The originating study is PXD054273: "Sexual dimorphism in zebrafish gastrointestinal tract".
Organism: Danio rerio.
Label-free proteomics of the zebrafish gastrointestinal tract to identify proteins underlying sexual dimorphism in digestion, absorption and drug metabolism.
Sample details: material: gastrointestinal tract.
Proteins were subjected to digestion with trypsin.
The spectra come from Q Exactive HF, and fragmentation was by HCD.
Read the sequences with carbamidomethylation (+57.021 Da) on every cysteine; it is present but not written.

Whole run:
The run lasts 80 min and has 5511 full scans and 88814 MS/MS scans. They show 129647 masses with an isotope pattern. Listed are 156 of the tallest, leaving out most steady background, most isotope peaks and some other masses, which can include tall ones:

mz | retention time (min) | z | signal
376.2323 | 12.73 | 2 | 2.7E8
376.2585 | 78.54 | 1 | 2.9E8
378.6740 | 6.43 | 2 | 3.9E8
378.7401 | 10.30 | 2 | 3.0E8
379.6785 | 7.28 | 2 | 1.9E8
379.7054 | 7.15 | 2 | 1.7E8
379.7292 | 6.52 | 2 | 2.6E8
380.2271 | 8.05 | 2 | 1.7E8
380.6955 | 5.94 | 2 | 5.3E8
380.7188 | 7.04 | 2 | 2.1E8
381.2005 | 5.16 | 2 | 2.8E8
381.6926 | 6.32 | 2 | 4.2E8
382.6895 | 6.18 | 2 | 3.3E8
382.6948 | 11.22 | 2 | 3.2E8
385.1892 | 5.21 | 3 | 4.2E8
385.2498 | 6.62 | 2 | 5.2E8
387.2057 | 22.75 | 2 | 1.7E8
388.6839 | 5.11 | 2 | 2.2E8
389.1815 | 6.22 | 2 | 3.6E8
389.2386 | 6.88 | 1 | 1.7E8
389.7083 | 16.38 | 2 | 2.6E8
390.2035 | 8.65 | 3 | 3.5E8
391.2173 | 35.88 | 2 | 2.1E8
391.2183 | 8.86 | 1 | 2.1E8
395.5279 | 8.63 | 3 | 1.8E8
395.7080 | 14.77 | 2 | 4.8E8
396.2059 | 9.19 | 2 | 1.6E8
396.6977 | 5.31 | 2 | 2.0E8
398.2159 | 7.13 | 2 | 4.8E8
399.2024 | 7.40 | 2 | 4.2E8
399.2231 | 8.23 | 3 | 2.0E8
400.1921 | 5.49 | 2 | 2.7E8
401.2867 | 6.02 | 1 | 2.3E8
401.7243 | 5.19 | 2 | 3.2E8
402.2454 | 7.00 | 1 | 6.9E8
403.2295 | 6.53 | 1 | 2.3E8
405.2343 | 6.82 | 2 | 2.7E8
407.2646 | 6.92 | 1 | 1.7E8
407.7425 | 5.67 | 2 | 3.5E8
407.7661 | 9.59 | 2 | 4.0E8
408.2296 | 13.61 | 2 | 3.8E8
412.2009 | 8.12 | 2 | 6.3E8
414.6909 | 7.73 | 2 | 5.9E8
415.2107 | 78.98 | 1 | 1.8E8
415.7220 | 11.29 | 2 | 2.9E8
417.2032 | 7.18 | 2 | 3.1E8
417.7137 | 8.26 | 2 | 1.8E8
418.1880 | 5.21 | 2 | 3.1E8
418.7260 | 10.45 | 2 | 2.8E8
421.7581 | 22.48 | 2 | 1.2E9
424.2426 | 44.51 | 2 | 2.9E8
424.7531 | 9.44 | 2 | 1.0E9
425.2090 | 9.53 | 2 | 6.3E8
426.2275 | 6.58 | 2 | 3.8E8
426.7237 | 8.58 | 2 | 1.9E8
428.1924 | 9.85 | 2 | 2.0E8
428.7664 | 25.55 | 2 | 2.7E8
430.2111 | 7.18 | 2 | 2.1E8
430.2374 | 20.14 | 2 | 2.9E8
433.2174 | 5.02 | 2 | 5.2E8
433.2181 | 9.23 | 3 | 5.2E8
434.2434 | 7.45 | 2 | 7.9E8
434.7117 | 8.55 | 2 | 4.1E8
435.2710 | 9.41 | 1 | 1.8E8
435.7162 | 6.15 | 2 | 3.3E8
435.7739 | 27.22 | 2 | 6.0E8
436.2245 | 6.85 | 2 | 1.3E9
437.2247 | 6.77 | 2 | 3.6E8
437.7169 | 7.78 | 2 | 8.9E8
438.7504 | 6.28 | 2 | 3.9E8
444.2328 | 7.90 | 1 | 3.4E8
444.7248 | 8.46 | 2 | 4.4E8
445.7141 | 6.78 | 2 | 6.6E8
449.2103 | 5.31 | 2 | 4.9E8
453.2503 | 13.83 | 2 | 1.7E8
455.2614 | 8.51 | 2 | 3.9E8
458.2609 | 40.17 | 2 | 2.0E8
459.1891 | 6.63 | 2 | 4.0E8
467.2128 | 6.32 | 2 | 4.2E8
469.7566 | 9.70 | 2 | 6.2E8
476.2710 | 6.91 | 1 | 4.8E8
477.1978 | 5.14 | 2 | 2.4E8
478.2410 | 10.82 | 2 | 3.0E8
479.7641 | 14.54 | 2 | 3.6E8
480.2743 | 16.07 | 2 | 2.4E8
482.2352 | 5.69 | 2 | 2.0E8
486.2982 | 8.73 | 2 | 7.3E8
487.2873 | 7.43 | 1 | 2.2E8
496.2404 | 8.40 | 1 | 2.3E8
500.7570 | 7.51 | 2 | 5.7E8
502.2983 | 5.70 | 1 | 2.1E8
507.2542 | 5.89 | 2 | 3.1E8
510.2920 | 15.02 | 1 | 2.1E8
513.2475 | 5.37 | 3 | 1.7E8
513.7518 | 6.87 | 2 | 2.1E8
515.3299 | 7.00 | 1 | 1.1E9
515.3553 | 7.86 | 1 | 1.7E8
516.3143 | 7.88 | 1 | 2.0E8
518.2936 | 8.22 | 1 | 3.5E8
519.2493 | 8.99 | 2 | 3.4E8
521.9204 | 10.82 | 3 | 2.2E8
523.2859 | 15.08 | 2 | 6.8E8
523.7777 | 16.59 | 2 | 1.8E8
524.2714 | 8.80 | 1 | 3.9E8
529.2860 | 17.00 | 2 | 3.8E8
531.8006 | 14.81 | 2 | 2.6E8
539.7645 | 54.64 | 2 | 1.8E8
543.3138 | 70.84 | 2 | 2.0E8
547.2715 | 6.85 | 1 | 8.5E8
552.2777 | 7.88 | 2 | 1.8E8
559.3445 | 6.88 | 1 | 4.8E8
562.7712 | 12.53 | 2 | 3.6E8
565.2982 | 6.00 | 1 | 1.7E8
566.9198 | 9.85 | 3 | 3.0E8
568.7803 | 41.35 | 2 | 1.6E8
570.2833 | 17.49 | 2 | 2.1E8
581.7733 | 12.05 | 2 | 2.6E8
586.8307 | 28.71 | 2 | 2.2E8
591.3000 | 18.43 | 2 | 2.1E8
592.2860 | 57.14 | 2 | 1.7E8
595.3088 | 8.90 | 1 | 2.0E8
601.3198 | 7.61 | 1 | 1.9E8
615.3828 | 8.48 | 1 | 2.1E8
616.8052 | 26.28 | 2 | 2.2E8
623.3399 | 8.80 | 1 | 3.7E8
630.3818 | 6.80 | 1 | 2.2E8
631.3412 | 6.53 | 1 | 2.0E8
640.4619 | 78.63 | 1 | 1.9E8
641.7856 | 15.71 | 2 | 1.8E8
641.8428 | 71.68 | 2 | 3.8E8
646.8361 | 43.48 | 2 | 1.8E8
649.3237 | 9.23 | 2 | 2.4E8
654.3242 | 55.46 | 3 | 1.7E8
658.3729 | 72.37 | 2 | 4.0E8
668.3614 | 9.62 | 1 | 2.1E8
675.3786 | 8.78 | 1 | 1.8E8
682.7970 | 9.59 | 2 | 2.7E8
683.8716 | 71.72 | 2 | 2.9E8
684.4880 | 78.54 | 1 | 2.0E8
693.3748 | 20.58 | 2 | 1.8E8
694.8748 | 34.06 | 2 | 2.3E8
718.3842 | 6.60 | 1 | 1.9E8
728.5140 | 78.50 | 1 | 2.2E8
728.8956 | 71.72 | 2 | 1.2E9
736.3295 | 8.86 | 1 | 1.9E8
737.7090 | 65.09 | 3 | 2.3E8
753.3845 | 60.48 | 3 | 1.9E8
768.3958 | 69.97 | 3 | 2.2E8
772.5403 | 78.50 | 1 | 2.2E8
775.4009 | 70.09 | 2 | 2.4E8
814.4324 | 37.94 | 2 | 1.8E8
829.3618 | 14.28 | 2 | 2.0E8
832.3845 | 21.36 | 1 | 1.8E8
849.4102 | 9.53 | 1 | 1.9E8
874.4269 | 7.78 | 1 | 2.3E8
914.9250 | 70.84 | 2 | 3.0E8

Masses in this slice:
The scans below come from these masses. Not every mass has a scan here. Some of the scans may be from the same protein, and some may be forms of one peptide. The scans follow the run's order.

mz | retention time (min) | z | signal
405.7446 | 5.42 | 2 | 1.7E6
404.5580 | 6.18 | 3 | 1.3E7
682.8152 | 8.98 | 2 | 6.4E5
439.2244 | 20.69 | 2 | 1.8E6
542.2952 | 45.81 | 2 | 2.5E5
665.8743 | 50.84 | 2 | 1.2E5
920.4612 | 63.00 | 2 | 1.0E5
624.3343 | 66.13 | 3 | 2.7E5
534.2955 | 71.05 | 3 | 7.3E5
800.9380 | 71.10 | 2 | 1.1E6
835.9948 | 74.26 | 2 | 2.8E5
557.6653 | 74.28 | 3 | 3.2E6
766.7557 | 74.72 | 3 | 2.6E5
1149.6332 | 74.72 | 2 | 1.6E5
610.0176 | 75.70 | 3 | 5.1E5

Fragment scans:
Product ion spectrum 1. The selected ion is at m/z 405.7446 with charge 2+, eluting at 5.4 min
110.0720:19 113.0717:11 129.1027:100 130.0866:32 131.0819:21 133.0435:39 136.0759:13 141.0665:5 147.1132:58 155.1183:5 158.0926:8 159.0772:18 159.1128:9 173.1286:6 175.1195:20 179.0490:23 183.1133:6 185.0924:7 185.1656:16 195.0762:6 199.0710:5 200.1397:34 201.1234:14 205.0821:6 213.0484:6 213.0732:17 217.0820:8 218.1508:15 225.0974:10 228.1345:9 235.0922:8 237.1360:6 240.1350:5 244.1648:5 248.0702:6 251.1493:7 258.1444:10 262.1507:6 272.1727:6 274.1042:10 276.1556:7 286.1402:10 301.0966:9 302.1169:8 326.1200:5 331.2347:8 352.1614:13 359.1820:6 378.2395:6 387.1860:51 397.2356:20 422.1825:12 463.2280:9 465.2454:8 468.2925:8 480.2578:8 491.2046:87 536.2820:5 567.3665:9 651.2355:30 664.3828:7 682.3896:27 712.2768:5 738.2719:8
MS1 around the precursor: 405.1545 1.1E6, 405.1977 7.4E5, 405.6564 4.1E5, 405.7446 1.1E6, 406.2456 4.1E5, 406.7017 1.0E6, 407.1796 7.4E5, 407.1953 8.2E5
Best candidate: KDVHLAK - 99%
Protein: Ribosomal protein S10 (rps10, Q7T1J9)
Annotated peaks:
mz,ion
129.1027,y1-18
147.1132,y1
200.1397,y2-18
130.0866,y1-17
682.3896,y6
397.2356,parent-17^2+
110.0720,imm. H
218.1508,y2
201.1234,y2-17
352.1614,int DVH
463.2280,b4-17
567.3665,y5
331.2347,y3
465.2454,int DVHL
480.2578,b4
468.2925,y4
664.3828,b6

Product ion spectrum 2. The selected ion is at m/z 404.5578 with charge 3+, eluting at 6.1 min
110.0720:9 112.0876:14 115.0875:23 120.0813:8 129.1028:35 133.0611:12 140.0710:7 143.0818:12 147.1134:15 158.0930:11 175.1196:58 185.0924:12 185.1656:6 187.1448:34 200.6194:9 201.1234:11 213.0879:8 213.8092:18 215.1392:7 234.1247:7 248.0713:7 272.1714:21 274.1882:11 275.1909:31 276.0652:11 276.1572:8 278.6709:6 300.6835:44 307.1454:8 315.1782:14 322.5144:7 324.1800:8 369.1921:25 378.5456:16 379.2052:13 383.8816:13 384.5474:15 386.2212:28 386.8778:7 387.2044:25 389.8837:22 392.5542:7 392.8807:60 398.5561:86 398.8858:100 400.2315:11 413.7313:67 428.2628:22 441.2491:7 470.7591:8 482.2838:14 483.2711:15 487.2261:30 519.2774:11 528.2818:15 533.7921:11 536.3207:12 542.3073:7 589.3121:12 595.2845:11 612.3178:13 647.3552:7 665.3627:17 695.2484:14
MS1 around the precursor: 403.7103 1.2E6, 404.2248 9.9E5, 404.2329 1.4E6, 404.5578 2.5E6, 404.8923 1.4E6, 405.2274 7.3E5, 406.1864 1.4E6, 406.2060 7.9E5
Best candidate: QTRPETARPR - 98%
Protein: Ribosomal protein S10 (rps10, Q7T1J9)
Annotated peaks:
mz,ion
398.8858,parent-17^3+
398.5561,parent-18^3+
413.7313,y7^2+
175.1196,y1
300.6835,y5^2+
386.2212,b3
369.1921,b3-17
272.1714,y2
483.2711,b4
482.2838,y4-17
112.0876,imm. R-17
612.3178,b5
158.0930,y1-17
595.2845,b5-17
533.7921,y9-17^2+
519.2774,b9^2+
213.0879,b2-17
470.7591,b8^2+
276.1572,y7^3+
542.3073,y9^2+

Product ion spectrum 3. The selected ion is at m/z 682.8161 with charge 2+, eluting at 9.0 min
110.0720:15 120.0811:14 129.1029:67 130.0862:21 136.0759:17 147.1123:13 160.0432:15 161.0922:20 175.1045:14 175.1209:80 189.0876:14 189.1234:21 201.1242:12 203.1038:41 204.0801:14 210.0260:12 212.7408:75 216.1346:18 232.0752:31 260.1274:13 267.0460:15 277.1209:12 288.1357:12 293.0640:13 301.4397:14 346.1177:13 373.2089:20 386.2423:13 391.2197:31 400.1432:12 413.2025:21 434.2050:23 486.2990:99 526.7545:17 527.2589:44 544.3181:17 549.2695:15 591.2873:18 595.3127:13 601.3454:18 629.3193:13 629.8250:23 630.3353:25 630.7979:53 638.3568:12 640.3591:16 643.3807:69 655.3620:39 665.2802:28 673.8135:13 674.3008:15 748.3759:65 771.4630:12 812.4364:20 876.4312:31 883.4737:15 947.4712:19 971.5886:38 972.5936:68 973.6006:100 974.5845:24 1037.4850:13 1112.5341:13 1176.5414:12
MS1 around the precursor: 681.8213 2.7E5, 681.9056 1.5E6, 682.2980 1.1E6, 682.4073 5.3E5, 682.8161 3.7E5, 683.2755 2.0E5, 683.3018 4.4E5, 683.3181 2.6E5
Best candidate: TSGGDAQGM[+15.9949]NAAIR - 90%
Protein: ATP-dependent 6-phosphofructokinase (pfkla, E7F9M6)
Annotated peaks:
mz,ion
175.1209,y1
748.3759,y7
876.4312,y8
161.0922,a2
812.4364,y8-64
947.4712,y9
544.3181,y5
883.4737,y9-64
674.3008,parent-17^2+
189.0876,b2
673.8135,parent-18^2+
1176.5414,y12
400.1432,b5-18

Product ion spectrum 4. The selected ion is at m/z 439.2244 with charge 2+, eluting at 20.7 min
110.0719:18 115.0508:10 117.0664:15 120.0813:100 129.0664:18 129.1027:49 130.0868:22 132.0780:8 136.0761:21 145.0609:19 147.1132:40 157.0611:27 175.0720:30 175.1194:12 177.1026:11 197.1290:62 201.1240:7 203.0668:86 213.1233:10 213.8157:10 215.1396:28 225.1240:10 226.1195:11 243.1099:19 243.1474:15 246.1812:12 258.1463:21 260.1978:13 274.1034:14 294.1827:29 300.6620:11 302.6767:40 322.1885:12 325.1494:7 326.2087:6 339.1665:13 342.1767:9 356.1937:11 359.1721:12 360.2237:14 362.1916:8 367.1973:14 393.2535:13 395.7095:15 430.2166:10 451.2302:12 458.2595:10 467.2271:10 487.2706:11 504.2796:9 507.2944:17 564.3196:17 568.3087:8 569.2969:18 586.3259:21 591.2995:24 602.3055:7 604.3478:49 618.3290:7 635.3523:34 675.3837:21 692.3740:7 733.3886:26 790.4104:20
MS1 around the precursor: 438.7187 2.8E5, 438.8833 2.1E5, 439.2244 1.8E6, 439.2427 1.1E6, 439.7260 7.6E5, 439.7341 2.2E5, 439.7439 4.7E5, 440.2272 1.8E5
Best candidate: SDAPFNKV - 99%
Protein: Ribosomal protein L18 (rpl18, Q6DGL0)
Annotated peaks:
mz,ion
120.0813,imm. F
203.0668,b2
604.3478,y5
302.6767,y5^2+
175.0720,a2
675.3837,y6
790.4104,y7
507.2944,y4
395.7095,y7^2+
360.2237,y3
274.1034,b3
359.1721,int PFN
246.1812,y2
487.2706,int PFNK
430.2166,parent-18^2+

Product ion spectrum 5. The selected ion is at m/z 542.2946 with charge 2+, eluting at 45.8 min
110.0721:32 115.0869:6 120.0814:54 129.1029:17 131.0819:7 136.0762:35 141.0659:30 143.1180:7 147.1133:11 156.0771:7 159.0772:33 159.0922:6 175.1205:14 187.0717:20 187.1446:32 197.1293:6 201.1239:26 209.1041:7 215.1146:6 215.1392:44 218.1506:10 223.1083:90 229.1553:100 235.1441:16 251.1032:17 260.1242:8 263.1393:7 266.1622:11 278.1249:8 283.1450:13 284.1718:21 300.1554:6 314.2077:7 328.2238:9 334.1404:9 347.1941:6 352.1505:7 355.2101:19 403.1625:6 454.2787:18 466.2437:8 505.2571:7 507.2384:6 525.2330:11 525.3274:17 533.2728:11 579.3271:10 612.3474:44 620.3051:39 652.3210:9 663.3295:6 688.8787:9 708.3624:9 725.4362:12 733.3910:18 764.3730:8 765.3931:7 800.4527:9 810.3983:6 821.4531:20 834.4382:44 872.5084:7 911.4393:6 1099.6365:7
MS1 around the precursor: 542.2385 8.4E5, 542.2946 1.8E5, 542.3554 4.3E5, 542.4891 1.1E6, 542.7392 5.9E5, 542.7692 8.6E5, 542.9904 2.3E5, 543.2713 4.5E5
Best candidate: VYLEYIQR - 90%
Protein: Small ribosomal subunit protein uS10m (mrps10, Q5SPH9)
Annotated peaks:
mz,ion
136.0762,imm. Y
821.4531,y6
235.1441,a2
175.1205,y1
579.3271,y4
708.3624,y5
263.1393,b2
505.2571,b4
Looks chimeric with: SYTISWEAK/2 at m/z 542.77, with y1 147.1133, y2 218.1506, b2 251.1032, y3 347.1941, b3 352.1505, y4 533.2728, y5 620.3051, y6 733.3910, y7 834.4382

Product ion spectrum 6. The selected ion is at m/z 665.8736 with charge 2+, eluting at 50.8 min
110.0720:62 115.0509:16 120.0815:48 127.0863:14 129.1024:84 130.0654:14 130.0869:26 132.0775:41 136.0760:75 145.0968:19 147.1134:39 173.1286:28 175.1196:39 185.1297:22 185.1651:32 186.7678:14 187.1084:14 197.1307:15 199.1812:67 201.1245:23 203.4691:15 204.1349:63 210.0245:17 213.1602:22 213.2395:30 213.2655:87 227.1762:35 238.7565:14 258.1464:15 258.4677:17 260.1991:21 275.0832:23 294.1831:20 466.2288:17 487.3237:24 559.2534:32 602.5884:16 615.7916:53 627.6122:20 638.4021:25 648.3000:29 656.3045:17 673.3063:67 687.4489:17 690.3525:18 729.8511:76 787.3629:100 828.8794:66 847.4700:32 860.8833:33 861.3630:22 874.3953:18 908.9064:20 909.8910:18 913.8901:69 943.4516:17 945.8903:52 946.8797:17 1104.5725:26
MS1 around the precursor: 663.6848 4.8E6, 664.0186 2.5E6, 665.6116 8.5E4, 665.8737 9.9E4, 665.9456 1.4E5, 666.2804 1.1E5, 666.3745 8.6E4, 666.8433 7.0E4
Best candidate: LLEQCSIALVGK - 90%
Protein: CTP synthase 1 (ctps1, Q6PEI7)
Annotated peaks:
mz,ion
129.1024,y1-18
199.1812,a2
204.1349,y2
147.1134,y1
227.1762,b2
847.4700,y8
130.0869,y1-17
1104.5725,y10
487.3237,y5
687.4489,y7
187.1084,y2-17

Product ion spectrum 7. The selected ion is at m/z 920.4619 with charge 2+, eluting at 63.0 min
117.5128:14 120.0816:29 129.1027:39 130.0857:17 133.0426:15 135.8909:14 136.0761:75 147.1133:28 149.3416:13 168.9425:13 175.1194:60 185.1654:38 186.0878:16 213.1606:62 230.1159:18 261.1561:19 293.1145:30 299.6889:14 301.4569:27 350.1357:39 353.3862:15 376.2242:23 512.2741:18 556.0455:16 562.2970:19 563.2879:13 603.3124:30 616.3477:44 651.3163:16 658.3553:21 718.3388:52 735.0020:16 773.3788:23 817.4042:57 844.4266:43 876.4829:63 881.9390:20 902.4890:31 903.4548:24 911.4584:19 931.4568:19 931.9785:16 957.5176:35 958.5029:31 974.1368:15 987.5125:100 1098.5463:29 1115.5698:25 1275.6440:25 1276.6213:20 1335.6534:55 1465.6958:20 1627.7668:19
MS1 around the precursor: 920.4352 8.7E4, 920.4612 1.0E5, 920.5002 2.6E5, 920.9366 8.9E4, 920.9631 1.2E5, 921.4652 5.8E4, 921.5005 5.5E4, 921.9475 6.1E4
Best candidate: LVYEGYQGLVDGGDNIK - 99%
Protein: ATP-dependent 6-phosphofructokinase (pfkla, E7F9M6)
Annotated peaks:
mz,ion
987.5125,y10
136.0761,imm. Y
213.1606,b2
817.4042,y8
1335.6534,y13
718.3388,y7
129.1027,y1-18
350.1357,int YEG
185.1654,a2
293.1145,int YE
603.3124,y6
1098.5463,y11-17
147.1133,y1
1115.5698,y11
376.2242,b3
1276.6213,b12-18
911.4584,parent-18^2+
1627.7668,y15
130.0857,y1-17
186.0878,int QG

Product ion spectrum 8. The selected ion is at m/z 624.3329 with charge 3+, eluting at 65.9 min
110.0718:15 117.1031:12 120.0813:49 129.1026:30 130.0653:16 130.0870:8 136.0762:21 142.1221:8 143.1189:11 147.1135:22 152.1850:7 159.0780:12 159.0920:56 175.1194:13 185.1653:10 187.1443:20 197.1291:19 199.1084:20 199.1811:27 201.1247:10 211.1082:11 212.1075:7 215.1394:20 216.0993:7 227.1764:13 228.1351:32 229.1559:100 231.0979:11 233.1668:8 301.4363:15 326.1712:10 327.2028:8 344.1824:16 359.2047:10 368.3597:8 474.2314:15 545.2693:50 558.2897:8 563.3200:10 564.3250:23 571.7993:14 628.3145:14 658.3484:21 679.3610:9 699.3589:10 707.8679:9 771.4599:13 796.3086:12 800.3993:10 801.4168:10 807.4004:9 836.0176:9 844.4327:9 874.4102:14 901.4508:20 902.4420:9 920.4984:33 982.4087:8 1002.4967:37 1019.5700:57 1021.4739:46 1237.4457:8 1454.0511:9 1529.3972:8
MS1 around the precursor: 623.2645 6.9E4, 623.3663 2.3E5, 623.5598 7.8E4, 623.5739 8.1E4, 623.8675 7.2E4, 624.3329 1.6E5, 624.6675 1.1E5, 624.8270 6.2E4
Best candidate: ITEIIDAITTTATSHQR - 99%
Protein: ATP-dependent 6-phosphofructokinase (pfkla, E7F9M6)
Annotated peaks:
mz,ion
1002.4967,y9
187.1443,a2
215.1394,b2
901.4508,y8
197.1291,b2-18
344.1824,b3
110.0718,imm. H
628.3145,y5
175.1194,y1
699.3589,y6
326.1712,b3-18
800.3993,y7
707.8679,y13^2+
558.2897,y10^2+
212.1075,y3-17^2+

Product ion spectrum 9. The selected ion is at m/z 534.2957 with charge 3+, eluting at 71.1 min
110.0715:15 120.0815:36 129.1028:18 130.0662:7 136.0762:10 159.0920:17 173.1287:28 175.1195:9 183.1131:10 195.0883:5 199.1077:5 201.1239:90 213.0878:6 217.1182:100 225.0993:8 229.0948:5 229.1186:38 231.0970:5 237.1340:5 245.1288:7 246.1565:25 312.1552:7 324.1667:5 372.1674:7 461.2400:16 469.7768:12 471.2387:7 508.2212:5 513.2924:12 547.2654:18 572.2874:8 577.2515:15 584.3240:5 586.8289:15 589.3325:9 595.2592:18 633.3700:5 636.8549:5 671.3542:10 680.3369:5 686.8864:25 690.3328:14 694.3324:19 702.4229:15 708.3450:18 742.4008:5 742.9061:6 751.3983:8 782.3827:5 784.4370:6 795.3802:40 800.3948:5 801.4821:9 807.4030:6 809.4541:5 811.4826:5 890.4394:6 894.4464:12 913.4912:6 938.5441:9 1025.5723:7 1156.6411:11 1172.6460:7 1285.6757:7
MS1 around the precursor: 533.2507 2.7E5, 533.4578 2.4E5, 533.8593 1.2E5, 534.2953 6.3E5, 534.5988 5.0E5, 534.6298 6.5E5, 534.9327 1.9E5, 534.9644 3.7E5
Best candidate: VETVFSHVLKPFPT - 99%
Protein: Dolichyl-diphosphooligosaccharide--protein glycosyltransferase subunit 1 (rpn1, Q8AYB9)
Annotated peaks:
mz,ion
217.1182,y2
201.1239,a2
229.1186,b2
120.0815,imm. F
686.8864,y12^2+
461.2400,y4
702.4229,y6
110.0715,imm. H
586.8289,y10^2+
513.2924,y9^2+
469.7768,y8^2+
938.5441,y8
589.3325,y5
801.4821,y7
751.3983,y13^2+
225.0993,int SH
471.2387,int VFSH
245.1288,int PF
312.1552,b3-18
372.1674,int FSH
1025.5723,y9
1172.6460,y10
213.0878,int ET-18
742.9061,y13-18^2+ iso1
782.3827,b7-18
199.1077,y2-18
742.4008,y13-18^2+
324.1667,int SHV
237.1340,int HV
231.0970,int ET
800.3948,b7

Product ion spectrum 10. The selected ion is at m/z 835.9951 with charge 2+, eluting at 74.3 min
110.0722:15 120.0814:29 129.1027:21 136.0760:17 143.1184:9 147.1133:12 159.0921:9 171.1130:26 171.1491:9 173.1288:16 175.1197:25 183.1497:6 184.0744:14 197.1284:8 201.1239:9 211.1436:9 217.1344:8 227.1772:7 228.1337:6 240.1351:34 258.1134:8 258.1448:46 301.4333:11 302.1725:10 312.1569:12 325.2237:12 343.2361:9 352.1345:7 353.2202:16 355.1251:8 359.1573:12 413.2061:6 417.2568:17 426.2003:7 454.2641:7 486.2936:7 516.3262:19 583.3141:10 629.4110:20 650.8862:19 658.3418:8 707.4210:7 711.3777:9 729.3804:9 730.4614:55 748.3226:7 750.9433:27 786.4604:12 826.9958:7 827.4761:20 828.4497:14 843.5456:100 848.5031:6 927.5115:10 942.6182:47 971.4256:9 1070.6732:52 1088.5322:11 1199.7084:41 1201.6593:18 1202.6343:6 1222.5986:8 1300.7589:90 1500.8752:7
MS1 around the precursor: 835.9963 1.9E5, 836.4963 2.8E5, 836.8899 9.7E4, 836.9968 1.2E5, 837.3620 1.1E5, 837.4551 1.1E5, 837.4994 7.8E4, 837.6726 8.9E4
Best candidate: VASITEQVLTLVNKR - 99%
Protein: Dolichyl-diphosphooligosaccharide--protein glycosyltransferase subunit 1 (rpn1, Q8AYB9)
Annotated peaks:
mz,ion
843.5456,y7
1300.7589,y11
730.4614,y6
1070.6732,y9
942.6182,y8
258.1448,b3
1199.7084,y10
240.1351,b3-18
750.9433,y13^2+
171.1130,b2
175.1197,y1
827.4761,parent-17^2+
629.4110,y5
516.3262,y4
650.8862,y11^2+
417.2568,y3
353.2202,b4-18
173.1288,int SI-28
828.4497,b8
359.1573,int TEQ
786.4604,y14^2+
583.3141,b6-18
302.1725,int SIT
143.1184,a2
729.3804,b7
711.3777,b7-18
201.1239,int SI
454.2641,b5-18
1500.8752,y13
707.4210,y12^2+
826.9958,parent-18^2+
228.1337,int QV

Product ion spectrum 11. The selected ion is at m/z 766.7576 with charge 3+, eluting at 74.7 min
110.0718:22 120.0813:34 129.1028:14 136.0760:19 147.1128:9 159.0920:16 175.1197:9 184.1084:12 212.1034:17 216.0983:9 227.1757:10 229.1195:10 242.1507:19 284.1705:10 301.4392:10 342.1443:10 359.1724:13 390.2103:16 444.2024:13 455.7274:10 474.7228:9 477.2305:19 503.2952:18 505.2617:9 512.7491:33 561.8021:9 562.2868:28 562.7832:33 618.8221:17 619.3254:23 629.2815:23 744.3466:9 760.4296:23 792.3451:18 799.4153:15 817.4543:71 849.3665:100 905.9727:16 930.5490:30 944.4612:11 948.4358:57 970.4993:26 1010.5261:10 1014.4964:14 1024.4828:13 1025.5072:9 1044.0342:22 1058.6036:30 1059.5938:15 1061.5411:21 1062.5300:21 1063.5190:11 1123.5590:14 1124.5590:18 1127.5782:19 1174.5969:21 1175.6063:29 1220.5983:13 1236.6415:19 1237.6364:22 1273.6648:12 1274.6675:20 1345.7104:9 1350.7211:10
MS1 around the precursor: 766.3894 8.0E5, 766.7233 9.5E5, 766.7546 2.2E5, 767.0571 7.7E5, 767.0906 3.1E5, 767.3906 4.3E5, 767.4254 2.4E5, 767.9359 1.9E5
Best candidate: LANWQSVTNIIQLGGTVIGSAR - 90%
Protein: ATP-dependent 6-phosphofructokinase (pfkla, E7F9M6)
Annotated peaks:
mz,ion
817.4543,y9
930.5490,y10
1058.6036,y11
760.4296,y8
1127.5782,b10
503.2952,y5
159.0920,imm. W
390.2103,y4
799.4153,b7
1014.4964,b9
1350.7211,b12-18
175.1197,y1
216.0983,int GGT

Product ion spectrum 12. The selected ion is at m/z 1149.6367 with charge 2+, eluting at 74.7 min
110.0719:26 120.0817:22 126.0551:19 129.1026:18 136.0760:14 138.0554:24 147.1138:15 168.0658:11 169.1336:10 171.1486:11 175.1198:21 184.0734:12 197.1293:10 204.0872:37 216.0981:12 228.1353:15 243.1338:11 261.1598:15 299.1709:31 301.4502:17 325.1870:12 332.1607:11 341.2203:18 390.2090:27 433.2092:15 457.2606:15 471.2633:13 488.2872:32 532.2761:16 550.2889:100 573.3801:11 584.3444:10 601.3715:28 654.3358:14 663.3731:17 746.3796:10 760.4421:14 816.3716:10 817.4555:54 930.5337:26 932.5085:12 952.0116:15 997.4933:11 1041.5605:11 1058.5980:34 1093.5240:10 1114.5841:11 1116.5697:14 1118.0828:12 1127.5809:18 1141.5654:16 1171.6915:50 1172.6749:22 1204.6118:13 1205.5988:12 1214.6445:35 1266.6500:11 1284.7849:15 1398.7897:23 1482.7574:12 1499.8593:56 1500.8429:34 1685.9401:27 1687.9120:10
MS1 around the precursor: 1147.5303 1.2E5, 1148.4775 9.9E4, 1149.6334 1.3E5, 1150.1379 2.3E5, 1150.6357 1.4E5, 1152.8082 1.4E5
The same neutral mass as scan 11, in a different charge state and at about the same time. The peaks in common include that scan's b10, y1, y4, y8, y9, y10 and y11.
Best candidate: LANWQSVTNIIQLGGTVIGSAR - 99%
Protein: ATP-dependent 6-phosphofructokinase (pfkla, E7F9M6)
Annotated peaks:
mz,ion
1499.8593,y15
817.4555,y9
1171.6915,y12
1058.5980,y11
299.1709,b3
1685.9401,y17
390.2090,y4
930.5337,y10
1398.7897,y14
175.1198,y1
1127.5809,b10
341.2203,int NII
228.1353,int LGG
1284.7849,y13
760.4421,y8
216.0981,int GGT
1041.5605,y11-17
997.4933,b9-17
584.3444,y6-18

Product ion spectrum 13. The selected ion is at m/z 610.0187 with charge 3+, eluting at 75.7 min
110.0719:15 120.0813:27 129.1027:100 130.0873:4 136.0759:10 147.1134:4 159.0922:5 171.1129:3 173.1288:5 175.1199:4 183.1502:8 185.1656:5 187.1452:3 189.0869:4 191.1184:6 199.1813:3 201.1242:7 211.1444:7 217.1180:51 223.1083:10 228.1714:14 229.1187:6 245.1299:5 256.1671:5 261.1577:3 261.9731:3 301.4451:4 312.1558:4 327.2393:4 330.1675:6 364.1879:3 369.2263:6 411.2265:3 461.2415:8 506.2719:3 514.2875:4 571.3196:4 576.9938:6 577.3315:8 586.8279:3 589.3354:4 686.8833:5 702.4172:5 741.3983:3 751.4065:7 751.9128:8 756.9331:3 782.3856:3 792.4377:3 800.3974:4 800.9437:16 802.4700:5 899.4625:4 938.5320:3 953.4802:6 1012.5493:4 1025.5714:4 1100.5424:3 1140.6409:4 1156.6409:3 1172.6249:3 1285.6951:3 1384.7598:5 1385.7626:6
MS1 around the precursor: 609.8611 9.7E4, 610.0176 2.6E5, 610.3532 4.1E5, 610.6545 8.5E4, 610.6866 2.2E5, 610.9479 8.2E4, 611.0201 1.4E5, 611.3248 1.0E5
Compared with scan 9, this peptide measures about 227.17 Da heavier. The peaks in common include scan 9's y4, y5, y6, y8, y9, y10^2+, y12^2+ and y13^2+.
Best candidate: VKVETVFSHVLKPFPT - 99%
Protein: Dolichyl-diphosphooligosaccharide--protein glycosyltransferase subunit 1 (rpn1, Q8AYB9)
Annotated peaks:
mz,ion
217.1180,y2
120.0813,imm. F
800.9437,y14^2+
110.0719,imm. H
228.1714,b2
461.2415,y4
577.3315,y15^3+ iso1
751.9128,y13^2+ iso1
211.1444,b2-17
751.4065,y13^2+
576.9938,y15^3+
330.1675,int VET
702.4172,y6
686.8833,y12^2+
312.1558,int VET-18
327.2393,b3
571.3196,y5-18
589.3354,y5
514.2875,b9^2+
1025.5714,y9
586.8279,y10^2+
792.4377,y14-17^2+
938.5320,y8
364.1879,y3

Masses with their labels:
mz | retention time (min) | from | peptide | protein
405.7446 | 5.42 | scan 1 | KDVHLAK | rps10
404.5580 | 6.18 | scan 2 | QTRPETARPR | rps10
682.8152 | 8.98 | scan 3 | TSGGDAQGM[+15.9949]NAAIR | pfkla
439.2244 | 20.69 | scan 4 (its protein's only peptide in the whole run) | SDAPFNKV | rpl18 (rests on one peptide)
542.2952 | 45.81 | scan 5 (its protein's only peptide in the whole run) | VYLEYIQR | mrps10 (rests on one peptide)
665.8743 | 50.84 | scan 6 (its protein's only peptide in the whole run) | LLEQCSIALVGK | ctps1 (rests on one peptide)
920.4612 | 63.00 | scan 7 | LVYEGYQGLVDGGDNIK | pfkla
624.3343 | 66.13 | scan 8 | ITEIIDAITTTATSHQR | pfkla
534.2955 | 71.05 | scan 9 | VETVFSHVLKPFPT | rpn1
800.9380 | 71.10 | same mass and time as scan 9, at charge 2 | VETVFSHVLKPFPT | rpn1
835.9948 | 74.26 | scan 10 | VASITEQVLTLVNKR | rpn1
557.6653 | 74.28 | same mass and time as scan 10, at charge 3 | VASITEQVLTLVNKR | rpn1
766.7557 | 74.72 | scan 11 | LANWQSVTNIIQLGGTVIGSAR | pfkla
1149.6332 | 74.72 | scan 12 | LANWQSVTNIIQLGGTVIGSAR | pfkla
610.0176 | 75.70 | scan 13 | VKVETVFSHVLKPFPT | rpn1

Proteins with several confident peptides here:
- Scans 1 and 2: 2 peptides of Ribosomal protein S10 (rps10, Q7T1J9). These scans cover residues 25-31 and 97-106 of its 166 residues.
- Scans 3, 7, 8, 11 and 12: 4 peptides of ATP-dependent 6-phosphofructokinase (pfkla, E7F9M6). These scans cover residues 22-35, 50-88 and 185-201 of its 780 residues.
- Scans 9, 10 and 13: 3 peptides of Dolichyl-diphosphooligosaccharide--protein glycosyltransferase subunit 1 (rpn1, Q8AYB9). These scans cover residues 120-135 and 466-480 of its 598 residues.